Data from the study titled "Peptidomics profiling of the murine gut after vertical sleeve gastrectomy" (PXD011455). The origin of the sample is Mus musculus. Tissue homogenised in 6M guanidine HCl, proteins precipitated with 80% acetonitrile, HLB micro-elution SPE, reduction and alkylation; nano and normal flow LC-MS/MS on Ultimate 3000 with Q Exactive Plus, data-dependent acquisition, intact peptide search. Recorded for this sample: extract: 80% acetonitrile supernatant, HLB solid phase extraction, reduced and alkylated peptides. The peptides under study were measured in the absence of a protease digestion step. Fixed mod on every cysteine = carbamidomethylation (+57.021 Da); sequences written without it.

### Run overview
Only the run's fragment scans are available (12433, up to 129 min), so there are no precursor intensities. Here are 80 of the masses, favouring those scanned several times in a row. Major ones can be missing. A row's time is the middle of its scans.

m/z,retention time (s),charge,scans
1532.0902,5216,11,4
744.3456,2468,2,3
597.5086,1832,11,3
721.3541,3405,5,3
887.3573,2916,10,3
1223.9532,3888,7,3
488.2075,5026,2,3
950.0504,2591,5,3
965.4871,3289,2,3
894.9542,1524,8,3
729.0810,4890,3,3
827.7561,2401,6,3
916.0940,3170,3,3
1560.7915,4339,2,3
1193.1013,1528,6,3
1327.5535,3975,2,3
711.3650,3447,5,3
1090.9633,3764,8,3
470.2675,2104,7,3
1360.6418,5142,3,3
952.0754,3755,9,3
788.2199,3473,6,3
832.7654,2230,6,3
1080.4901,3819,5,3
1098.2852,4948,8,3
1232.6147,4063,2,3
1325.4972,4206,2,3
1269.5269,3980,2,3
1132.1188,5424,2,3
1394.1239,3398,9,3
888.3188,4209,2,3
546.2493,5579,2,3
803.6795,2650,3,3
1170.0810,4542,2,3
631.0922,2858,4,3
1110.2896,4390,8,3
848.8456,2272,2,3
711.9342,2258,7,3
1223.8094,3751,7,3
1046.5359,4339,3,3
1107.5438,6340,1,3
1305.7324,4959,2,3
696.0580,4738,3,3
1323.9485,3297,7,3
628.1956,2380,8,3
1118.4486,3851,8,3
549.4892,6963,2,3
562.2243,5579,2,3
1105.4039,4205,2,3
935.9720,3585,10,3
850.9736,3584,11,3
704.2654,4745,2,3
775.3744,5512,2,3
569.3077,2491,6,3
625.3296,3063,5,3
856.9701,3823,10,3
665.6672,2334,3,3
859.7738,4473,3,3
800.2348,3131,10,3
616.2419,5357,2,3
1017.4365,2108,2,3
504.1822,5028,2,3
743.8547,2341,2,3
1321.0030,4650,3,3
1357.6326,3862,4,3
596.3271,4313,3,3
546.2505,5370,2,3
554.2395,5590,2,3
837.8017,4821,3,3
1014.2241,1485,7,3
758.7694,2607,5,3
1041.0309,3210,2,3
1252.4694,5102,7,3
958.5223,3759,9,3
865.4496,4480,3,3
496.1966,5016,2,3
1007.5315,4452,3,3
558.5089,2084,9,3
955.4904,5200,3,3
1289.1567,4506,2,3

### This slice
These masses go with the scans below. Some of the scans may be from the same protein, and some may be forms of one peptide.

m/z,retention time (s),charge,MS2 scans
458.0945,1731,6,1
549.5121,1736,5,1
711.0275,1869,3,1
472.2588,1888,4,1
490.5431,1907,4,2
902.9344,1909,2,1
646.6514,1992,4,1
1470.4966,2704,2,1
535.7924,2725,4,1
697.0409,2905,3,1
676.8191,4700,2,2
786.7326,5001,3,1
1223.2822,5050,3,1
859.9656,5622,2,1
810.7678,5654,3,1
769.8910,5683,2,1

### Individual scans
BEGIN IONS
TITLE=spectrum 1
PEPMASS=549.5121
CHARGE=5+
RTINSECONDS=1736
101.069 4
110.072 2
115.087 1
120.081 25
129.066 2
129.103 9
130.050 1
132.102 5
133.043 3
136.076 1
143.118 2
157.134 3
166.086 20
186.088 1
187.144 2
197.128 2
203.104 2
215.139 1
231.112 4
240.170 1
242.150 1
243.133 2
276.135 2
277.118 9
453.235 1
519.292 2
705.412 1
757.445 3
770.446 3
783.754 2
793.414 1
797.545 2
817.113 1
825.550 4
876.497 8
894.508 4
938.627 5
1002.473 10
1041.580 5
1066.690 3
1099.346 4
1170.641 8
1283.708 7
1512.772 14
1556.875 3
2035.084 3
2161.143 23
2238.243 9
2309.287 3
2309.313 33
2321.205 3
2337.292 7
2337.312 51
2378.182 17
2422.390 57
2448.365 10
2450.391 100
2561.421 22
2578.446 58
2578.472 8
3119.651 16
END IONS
Top candidate: AIKRCKHFELGGDKKRKGQVIQF
Confidence: 90%
Ions assigned:
166.09: y1
757.45: b6
894.51: b7
1041.58: b8
1283.71: b10
1512.77: b13
2238.24: b19
2337.31: b20
2450.39: b21
2578.45: b22
276.14: y2-H2O
277.12: y2-NH3
876.50: b7-H2O
2561.42: b22-NH3
157.13: a2
2309.31: a20
2422.39: a21
186.09: int. GQ
215.14: int. EL-CO
242.15: int. IQ
243.13: int. EL
110.07: imm(H)
120.08: imm(F)
133.04: imm(C(cam))

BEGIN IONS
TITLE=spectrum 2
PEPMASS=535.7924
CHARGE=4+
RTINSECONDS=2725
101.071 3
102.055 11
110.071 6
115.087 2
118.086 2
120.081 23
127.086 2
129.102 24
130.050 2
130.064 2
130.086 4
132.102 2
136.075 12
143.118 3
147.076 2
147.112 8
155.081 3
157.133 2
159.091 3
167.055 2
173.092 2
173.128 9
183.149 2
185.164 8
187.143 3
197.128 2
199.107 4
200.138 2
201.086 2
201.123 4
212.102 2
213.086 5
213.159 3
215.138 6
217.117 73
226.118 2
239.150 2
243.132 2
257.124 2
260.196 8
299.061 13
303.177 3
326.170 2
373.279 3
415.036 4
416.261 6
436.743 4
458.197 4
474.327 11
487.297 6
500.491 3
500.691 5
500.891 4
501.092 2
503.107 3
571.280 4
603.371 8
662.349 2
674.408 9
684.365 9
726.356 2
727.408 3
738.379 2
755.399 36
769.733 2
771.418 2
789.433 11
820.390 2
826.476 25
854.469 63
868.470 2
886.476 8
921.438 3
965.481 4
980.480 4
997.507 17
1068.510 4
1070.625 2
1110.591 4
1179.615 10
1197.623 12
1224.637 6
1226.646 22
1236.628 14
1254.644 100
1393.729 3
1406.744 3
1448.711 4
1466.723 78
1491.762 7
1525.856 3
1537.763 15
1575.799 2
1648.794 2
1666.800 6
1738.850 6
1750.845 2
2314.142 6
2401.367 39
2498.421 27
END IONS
Top candidate: VRWFHRDLSGPDAETLLK
Confidence: 90%
Ions assigned:
147.11: y1
260.20: y2
373.28: y3
187.14: y3++
474.33: y4
603.37: y5
674.41: y6
789.43: y7
997.51: b7
1110.59: b8
1197.62: b9
1254.64: b10
1466.72: b12
1537.76: b13
1666.80: b14
129.10: y1-H2O
130.09: y1-NH3
771.42: y7-H2O
868.47: y8-H2O
239.15: b2-NH3
120.08: b2-NH3++
980.48: b7-NH3
1179.62: b9-H2O
1236.63: b10-H2O
1448.71: b12-H2O
1648.79: b14-H2O
1226.65: a10
127.09: int. GP-CO
155.08: int. GP
173.09: int. AE-CO
173.13: int. LS-CO
197.13: int. TL-H2O
201.09: int. AE
201.12: int. LS
213.09: int. PD
215.14: int. TL
102.06: imm(E)
110.07: imm(H)
159.09: imm(W)

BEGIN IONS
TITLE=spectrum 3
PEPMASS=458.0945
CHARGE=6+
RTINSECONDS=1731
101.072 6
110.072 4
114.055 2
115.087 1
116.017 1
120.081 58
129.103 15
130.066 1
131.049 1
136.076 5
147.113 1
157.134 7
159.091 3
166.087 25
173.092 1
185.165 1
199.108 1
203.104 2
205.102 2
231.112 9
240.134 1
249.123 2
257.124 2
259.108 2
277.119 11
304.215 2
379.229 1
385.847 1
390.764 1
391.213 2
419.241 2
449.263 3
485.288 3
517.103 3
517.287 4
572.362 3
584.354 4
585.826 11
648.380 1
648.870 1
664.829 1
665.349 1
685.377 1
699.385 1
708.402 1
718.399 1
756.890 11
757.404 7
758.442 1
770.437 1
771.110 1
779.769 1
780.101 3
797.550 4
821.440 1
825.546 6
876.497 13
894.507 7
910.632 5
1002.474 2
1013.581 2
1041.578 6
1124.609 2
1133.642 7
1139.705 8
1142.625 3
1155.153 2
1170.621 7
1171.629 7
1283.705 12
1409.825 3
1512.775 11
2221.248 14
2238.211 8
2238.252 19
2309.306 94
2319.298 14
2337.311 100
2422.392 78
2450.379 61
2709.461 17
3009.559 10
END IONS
The same neutral mass as scan 1, at another charge and at about the same time. Recurring here: that scan's b7, b8, b10, b13, b19, b20, b21 and y1.
Top candidate: AIKRCKHFELGGDKKRKGQVIQF
Confidence: 99%
Ions assigned:
166.09: y1
379.23: b6++
894.51: b7
1041.58: b8
1170.62: b9
1283.71: b10
699.39: b12++
1512.78: b13
756.89: b13++
2238.25: b19
2337.31: b20
779.77: b20+++
2450.38: b21
277.12: y2-NH3
876.50: b7-H2O
2319.30: b20-H2O
157.13: a2
1013.58: a8
1142.63: a9
2309.31: a20
2422.39: a21
101.07: imm(Q)
110.07: imm(H)
120.08: imm(F)
780.10: b20+++ M+1
1171.63: b9 M+1

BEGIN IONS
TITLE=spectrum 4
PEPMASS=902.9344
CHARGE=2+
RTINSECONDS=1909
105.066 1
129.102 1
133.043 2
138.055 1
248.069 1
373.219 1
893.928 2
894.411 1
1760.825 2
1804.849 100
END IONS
Top candidate: (+42.01)-SAGSSCSQTPSRAIPTR
Confidence: 60%
Ions assigned:
373.22: y3
893.93: parent-H2O++
894.41: parent-NH3++
1804.85: parent
133.04: imm(C(cam))

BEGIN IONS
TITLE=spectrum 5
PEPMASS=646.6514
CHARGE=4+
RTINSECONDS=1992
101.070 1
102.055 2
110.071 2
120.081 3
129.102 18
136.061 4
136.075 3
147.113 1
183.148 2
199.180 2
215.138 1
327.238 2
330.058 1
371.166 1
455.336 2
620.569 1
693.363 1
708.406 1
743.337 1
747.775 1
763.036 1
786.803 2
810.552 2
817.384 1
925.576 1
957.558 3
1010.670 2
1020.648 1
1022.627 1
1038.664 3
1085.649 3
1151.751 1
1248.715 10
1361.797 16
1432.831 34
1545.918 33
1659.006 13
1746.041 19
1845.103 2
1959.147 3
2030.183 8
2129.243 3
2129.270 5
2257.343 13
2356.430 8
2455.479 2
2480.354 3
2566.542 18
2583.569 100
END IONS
Top candidate: KVVKVANVSLLALYKGKKERPRS
Confidence: 99%
Ions assigned:
957.56: y8
1085.65: y9
1248.72: y10
1361.80: y11
1432.83: y12
1545.92: y13
1659.01: y14
1746.04: y15
1845.10: y16
1959.15: y17
2030.18: y18
2129.24: y19
2257.34: y20
2356.43: y21
2455.48: y22
327.24: b3
455.34: b4
925.58: b9
1038.66: b10
1151.75: b11
708.41: y12-NH3++
1020.65: b10-H2O
1010.67: a10
2583.57: parent
102.06: imm(E)
136.08: imm(Y)

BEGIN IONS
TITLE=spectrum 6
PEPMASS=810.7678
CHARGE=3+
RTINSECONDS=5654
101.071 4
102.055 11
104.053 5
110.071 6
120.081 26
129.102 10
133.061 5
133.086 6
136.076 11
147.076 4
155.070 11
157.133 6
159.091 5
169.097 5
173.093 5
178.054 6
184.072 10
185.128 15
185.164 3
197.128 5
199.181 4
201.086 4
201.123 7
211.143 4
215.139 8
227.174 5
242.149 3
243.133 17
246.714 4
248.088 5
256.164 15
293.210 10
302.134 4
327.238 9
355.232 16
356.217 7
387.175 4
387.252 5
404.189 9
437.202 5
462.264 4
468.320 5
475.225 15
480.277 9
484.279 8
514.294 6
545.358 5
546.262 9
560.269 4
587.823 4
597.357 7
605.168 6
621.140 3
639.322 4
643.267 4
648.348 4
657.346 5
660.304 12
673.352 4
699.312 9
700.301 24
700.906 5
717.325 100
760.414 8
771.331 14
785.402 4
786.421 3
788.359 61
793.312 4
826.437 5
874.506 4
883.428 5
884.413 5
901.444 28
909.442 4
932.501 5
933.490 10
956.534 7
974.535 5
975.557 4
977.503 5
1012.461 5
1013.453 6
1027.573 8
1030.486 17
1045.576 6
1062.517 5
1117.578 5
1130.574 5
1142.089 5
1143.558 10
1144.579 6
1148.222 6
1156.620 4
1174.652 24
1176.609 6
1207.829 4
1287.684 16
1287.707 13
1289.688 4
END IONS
Top candidate: LAAVLEYLTAEILELAGNAARDN
Confidence: 99%
Ions assigned:
133.06: y1
248.09: y2
404.19: y3
475.23: y4
546.26: y5
660.30: y6
717.33: y7
788.36: y8
901.44: y9
1030.49: y10
1143.56: y11
185.13: b2
256.16: b3
355.23: b4
468.32: b5
597.36: b6
760.41: b7
1045.58: b10
1174.65: b11
1287.71: b12
643.27: y6-NH3
699.31: y7-H2O
700.30: y7-NH3
771.33: y8-NH3
883.43: y9-H2O
884.41: y9-NH3
1012.46: y10-H2O
1013.45: y10-NH3
956.53: b9-H2O
1027.57: b10-H2O
1156.62: b11-H2O
157.13: a2
327.24: a4
173.09: int. TA
197.13: int. LT-H2O
199.18: int. IL-CO
201.09: int. AE
215.14: int. LT
227.17: int. IL
242.15: int. AAV
243.13: int. LE
302.13: int. TAE
356.22: int. EIL
102.06: imm(E)
136.08: imm(Y)

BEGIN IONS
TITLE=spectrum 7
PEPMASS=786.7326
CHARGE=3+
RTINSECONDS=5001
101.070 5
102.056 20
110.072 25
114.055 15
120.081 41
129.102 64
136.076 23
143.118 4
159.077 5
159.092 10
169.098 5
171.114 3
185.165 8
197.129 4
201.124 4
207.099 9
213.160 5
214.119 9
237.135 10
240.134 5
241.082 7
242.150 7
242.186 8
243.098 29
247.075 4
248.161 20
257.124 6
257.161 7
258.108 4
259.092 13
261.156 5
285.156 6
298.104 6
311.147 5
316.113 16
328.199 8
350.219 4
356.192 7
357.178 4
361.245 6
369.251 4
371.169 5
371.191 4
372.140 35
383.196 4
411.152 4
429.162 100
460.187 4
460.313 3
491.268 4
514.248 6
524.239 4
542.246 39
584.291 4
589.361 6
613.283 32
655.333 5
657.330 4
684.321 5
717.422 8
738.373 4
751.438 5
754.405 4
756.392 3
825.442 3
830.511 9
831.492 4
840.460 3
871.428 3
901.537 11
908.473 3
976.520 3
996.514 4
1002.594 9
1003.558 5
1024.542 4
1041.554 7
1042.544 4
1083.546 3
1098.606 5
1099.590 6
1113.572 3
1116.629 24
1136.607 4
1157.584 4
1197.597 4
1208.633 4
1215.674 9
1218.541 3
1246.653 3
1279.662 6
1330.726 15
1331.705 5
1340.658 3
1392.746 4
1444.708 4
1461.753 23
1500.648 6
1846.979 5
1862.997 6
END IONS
Top candidate: (+42.01)-AEEGIAAGGVMDVNTALQEVLKT
Confidence: 99%
Ions assigned:
248.16: y2
361.25: y3
460.31: y4
589.36: y5
717.42: y6
901.54: y8
1116.63: y10
1330.73: y12
1461.75: y13
114.06: b1
243.10: b2
372.14: b3
429.16: b4
542.25: b5
613.28: b6
684.32: b7
102.06: y1-H2O
411.15: b4-H2O
524.24: b5-H2O
514.25: a5
143.12: int. GI-CO
171.11: int. GI
185.17: int. VL-CO
213.16: int. VL
214.12: int. VN
241.08: int. EE-H2O
242.15: int. LQ
242.19: int. LK
247.08: int. MD
257.12: int. AAGG
258.11: int. QE
259.09: int. EE
285.16: int. AGGV
298.10: int. EEG-H2O
316.11: int. EEG
357.18: int. QEV
371.19: int. LQE
460.19: int. MDVN
101.07: imm(Q)

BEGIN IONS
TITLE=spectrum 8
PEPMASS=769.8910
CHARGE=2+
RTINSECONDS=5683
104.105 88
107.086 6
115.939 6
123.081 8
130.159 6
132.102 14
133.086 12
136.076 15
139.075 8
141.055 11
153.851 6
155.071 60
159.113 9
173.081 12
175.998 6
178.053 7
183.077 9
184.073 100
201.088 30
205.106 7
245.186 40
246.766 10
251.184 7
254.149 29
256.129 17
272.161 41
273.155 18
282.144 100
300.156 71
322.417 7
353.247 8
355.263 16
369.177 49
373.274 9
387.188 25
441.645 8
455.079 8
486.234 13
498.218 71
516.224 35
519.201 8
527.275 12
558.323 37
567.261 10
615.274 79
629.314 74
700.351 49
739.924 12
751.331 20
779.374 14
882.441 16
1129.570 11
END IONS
Top candidate: (+42.01)-ASVSELACIYSALI
Confidence: 99%
Ions assigned:
132.10: y1
245.19: y2
201.09: b2
300.16: b3
387.19: b4
629.31: b6
700.35: b7
183.08: b2-H2O
282.14: b3-H2O
369.18: b4-H2O
498.22: b5-H2O
272.16: a3
136.08: imm(Y)

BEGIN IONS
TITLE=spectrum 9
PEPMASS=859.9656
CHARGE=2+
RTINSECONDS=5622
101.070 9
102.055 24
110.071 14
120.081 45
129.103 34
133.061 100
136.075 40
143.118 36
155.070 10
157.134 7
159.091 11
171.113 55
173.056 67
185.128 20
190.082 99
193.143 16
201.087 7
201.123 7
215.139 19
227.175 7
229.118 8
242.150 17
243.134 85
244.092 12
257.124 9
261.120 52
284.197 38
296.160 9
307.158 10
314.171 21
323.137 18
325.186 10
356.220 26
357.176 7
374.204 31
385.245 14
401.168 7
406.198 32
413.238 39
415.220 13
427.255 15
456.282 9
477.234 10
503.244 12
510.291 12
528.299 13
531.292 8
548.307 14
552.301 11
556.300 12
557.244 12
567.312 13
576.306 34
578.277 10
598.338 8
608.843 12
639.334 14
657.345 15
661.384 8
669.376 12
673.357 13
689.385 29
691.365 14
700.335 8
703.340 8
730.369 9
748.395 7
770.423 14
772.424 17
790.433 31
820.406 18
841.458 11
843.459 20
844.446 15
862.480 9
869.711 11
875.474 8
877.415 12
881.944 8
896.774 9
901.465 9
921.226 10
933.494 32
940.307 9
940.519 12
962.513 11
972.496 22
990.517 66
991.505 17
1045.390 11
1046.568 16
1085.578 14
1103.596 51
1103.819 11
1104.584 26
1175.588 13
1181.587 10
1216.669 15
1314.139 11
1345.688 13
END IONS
Top candidate: AVLEYLTAEILELAGN
Confidence: 99%
Ions assigned:
133.06: y1
190.08: y2
261.12: y3
374.20: y4
503.24: y5
171.11: b2
284.20: b3
413.24: b4
576.31: b5
689.39: b6
790.43: b7
990.52: b9
1103.60: b10
1216.67: b11
173.06: y2-NH3
244.09: y3-NH3
357.18: y4-NH3
772.42: b7-H2O
843.46: b8-H2O
972.50: b9-H2O
1085.58: b10-H2O
143.12: a2
385.25: a4
548.31: a5
962.51: a9
157.13: int. LA-CO
185.13: int. LA
201.09: int. AE
215.14: int. LT
227.18: int. IL
242.15: int. LAG
243.13: int. LE
296.16: int. AEI-H2O
314.17: int. AEI
356.22: int. EIL
406.20: int. LEY
415.22: int. LTAE
427.26: int. AEIL
102.06: imm(E)
136.08: imm(Y)

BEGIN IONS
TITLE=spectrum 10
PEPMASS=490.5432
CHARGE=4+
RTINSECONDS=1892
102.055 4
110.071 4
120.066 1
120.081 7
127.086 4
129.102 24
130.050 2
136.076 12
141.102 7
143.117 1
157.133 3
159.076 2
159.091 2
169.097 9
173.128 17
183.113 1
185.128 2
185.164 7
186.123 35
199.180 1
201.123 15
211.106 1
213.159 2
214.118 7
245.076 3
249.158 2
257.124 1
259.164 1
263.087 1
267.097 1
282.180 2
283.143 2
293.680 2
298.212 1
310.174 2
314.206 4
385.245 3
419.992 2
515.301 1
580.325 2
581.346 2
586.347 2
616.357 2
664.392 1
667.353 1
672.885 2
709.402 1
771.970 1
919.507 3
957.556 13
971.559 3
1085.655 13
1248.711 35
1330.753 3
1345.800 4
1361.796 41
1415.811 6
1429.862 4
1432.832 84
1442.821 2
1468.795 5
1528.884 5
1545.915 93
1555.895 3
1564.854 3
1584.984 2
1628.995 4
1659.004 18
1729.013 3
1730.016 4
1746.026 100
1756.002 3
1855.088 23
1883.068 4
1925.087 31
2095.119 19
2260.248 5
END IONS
Against scan 5, this peptide measures about 624.43 Da lighter. The peaks in common include scan 5's y8, y9, y10, y11, y12, y13, y14 and y15.
Top candidate: NVSLLALYKGKKERPRS
Confidence: 99%
Ions assigned:
515.30: y4
957.56: y8
1085.66: y9
1248.71: y10
1361.80: y11
1432.83: y12
1545.92: y13
1659.00: y14
1746.03: y15
214.12: b2
672.89: y11-NH3++
1415.81: y12-NH3
1528.88: y13-NH3
1729.01: y15-NH3
186.12: a2
157.13: int. LA-CO
173.13: int. SL-CO
183.11: int. SL-H2O
185.13: int. LA
201.12: int. SL
298.21: int. LLA
314.21: int. SLL
385.25: int. SLLA
102.06: imm(E)
136.08: imm(Y)
1730.02: y15-NH3 M+1

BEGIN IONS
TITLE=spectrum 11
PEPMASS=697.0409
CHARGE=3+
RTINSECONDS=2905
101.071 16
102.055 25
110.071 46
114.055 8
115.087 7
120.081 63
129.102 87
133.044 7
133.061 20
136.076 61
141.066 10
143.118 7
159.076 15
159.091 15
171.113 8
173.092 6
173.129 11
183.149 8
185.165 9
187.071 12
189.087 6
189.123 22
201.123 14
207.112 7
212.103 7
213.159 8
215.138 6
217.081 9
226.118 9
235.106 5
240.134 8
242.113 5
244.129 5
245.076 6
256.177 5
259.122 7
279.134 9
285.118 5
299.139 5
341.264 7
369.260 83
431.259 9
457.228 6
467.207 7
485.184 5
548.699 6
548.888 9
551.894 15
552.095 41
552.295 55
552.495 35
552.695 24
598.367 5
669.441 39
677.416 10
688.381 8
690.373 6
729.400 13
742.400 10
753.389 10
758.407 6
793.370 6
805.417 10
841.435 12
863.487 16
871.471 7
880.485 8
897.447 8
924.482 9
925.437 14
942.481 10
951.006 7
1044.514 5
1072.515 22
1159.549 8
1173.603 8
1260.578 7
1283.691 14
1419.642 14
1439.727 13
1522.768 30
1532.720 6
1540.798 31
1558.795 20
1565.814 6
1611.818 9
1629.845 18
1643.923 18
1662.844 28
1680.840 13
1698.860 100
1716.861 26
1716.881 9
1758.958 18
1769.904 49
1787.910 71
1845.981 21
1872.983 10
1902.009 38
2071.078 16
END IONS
Top candidate: RVLPPNWKYESSTASALVA
Confidence: 99%
Ions assigned:
189.12: y2
256.18: b2
369.26: b3
677.42: b6
863.49: b7
1283.69: b10
1558.80: b13
1629.85: b14
1716.86: b15
1787.91: b16
951.01: b17++
171.11: y2-H2O
120.08: b2-NH3++
1439.73: b12-H2O
1540.80: b13-H2O
1611.82: b14-H2O
1698.86: b15-H2O
1769.90: b16-H2O
942.48: b17-NH3++
341.26: a3
102.06: imm(E)
136.08: imm(Y)
159.09: imm(W)

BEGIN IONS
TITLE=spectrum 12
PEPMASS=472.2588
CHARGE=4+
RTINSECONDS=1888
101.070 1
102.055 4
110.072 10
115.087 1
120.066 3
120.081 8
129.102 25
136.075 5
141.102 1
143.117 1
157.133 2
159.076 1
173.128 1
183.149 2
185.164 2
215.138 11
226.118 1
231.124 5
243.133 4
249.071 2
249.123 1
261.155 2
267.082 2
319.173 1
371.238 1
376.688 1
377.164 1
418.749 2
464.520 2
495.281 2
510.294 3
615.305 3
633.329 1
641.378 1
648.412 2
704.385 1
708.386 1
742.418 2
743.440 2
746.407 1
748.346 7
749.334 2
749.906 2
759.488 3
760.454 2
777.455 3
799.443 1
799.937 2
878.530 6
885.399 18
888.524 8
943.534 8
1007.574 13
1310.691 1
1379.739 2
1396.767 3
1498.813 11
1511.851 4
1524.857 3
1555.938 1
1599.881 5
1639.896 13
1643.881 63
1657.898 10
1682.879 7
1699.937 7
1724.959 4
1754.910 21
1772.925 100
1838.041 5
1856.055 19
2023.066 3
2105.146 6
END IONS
Top candidate: IEFTRILKHGAKDKDD
Confidence: 90%
Ions assigned:
249.07: y2
377.16: y3
748.35: y7
885.40: y8
1643.88: y14
1772.93: y15
243.13: b2
1754.91: y15-H2O
742.42: b6-H2O
215.14: a2
249.12: int. FT
371.24: int. TRI
102.06: imm(E)
110.07: imm(H)
120.08: imm(F)

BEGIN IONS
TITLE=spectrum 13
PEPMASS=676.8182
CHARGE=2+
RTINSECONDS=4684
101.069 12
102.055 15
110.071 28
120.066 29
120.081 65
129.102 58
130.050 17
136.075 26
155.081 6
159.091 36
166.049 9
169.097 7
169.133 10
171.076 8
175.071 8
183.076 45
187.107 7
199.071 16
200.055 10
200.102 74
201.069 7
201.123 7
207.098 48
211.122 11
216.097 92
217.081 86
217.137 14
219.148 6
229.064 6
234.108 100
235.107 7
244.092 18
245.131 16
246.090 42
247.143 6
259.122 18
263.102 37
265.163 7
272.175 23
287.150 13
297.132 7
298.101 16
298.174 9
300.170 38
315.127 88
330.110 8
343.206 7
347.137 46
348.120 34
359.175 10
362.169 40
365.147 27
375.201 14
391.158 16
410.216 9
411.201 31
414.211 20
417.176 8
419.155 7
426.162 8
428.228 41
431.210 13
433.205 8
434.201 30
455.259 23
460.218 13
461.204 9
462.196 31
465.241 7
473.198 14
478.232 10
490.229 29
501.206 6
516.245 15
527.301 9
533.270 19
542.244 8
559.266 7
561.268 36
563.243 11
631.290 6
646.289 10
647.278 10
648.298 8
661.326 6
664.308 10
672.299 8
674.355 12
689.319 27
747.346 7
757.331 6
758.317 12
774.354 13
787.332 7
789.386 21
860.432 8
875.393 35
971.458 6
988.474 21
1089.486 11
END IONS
Top candidate: AQDFVQWLMNT
Confidence: 99%
Ions assigned:
120.07: y1
234.11: y2
365.15: y3
478.23: y4
664.31: y5
200.10: b2
315.13: b3
462.20: b4
561.27: b5
689.32: b6
875.39: b7
988.47: b8
102.06: y1-H2O
216.10: y2-H2O
217.08: y2-NH3
347.14: y3-H2O
348.12: y3-NH3
460.22: y4-H2O
461.20: y4-NH3
646.29: y5-H2O
647.28: y5-NH3
774.35: y6-H2O
183.08: b2-NH3
298.10: b3-NH3
672.30: b6-NH3
971.46: b8-NH3
434.20: a4
533.27: a5
661.33: a6
217.14: int. LM-CO
219.15: int. FV-CO
235.11: int. DF-CO
244.09: int. QD
245.13: int. LM
246.09: int. MN
247.14: int. FV
263.10: int. DF
272.18: int. WL-CO
300.17: int. WL
359.18: int. LMN
362.17: int. DFV
375.20: int. FVQ
391.16: int. QDF
414.21: int. VQW
428.23: int. QWL
431.21: int. WLM
490.23: int. QDFV
559.27: int. QWLM
101.07: imm(Q)
120.08: imm(F)
159.09: imm(W)

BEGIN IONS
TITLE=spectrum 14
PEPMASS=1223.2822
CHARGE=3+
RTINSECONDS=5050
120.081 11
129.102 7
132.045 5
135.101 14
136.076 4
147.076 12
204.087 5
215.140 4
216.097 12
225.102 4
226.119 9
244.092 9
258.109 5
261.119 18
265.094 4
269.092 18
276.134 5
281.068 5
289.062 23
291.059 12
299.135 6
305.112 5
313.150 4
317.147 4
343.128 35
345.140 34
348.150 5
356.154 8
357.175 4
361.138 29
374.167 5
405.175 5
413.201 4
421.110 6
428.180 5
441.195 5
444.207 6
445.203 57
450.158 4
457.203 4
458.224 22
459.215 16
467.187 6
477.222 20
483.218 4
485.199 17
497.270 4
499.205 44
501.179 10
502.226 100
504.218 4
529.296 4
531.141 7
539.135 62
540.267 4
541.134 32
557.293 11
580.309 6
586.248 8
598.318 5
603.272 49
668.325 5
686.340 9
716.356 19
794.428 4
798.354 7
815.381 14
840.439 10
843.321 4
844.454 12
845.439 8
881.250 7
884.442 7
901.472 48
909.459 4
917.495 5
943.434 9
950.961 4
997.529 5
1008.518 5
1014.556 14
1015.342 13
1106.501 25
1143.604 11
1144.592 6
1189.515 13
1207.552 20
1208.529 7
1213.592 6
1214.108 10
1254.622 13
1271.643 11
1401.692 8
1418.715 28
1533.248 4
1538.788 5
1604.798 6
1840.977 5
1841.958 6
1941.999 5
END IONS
Top candidate: none found

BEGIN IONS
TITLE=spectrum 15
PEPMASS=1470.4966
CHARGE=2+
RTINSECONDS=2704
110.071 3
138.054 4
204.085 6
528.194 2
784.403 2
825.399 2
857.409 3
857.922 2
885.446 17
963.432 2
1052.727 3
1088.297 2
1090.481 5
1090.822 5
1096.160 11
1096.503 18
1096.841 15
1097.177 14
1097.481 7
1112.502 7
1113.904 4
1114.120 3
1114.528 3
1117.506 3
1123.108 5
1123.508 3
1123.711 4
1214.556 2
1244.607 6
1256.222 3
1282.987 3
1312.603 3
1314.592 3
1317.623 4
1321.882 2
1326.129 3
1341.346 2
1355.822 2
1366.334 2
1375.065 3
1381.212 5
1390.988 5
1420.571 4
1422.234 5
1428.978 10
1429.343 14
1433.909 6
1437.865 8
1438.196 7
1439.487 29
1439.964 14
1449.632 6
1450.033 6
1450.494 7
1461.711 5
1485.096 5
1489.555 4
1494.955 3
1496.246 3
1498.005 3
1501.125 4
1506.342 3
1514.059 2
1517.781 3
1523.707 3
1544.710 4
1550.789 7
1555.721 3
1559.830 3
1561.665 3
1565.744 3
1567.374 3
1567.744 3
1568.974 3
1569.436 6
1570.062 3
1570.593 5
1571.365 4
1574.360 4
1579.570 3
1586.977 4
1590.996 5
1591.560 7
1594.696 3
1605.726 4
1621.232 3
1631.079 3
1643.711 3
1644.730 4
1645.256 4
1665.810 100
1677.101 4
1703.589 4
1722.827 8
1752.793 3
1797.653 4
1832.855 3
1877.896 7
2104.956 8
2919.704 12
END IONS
Top candidate: unassigned

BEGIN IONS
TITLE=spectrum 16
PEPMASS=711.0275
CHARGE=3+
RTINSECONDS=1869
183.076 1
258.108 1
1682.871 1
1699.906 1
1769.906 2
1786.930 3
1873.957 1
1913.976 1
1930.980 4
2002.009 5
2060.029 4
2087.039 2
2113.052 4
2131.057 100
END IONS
Top candidate: (+42.01)-SAGSSCSQTPSRAIPTRRVA
Confidence: 90%
Ions assigned:
1699.91: y15
1786.93: y16
1873.96: y17
1930.98: y18
2002.01: y19
258.11: b3
1682.87: y15-NH3
1769.91: y16-NH3
183.08: b2-H2O
2131.06: parent

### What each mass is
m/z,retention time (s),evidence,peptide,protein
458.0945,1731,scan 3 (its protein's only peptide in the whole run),AIKRCKHFELGGDKKRKGQVIQF,Rpl36a (rests on one peptide)
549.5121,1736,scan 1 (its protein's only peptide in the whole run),AIKRCKHFELGGDKKRKGQVIQF,Rpl36a (rests on one peptide)
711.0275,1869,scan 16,(+42.01)-SAGSSCSQTPSRAIPTRRVA,Eif4ebp1
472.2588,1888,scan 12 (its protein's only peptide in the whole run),IEFTRILKHGAKDKDD,Myl12b (rests on one peptide)
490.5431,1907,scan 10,NVSLLALYKGKKERPRS,Rps23
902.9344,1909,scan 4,(+42.01)-SAGSSCSQTPSRAIPTR (uncertain),"Eif4ebp1, if the peptide is right"
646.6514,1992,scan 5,KVVKVANVSLLALYKGKKERPRS,Rps23
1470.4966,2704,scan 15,unlabelled,-
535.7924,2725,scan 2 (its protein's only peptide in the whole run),VRWFHRDLSGPDAETLLK,Ptpn6 (rests on one peptide)
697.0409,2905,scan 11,RVLPPNWKYESSTASALVA,Rps13
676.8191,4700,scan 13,AQDFVQWLMNT,Gcg
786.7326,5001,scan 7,(+42.01)-AEEGIAAGGVMDVNTALQEVLKT,Rps12
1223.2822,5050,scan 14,unlabelled,-
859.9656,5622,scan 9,AVLEYLTAEILELAGN,H2aj (or a close relative)
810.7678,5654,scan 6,LAAVLEYLTAEILELAGNAARDN,H2aj (or a close relative)
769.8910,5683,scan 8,(+42.01)-ASVSELACIYSALI,Rplp1

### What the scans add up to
- Scans 5 and 10: 2 peptides of Small ribosomal subunit protein uS12 (Rps23, P62267). These scans cover residues 121-143 of its 143 residues.
- Scans 6 and 9: 2 peptides of Histone H2A.J (H2aj, Q8R1M2). These scans cover residues 52-74 of its 129 residues. Each could also come from a close relative.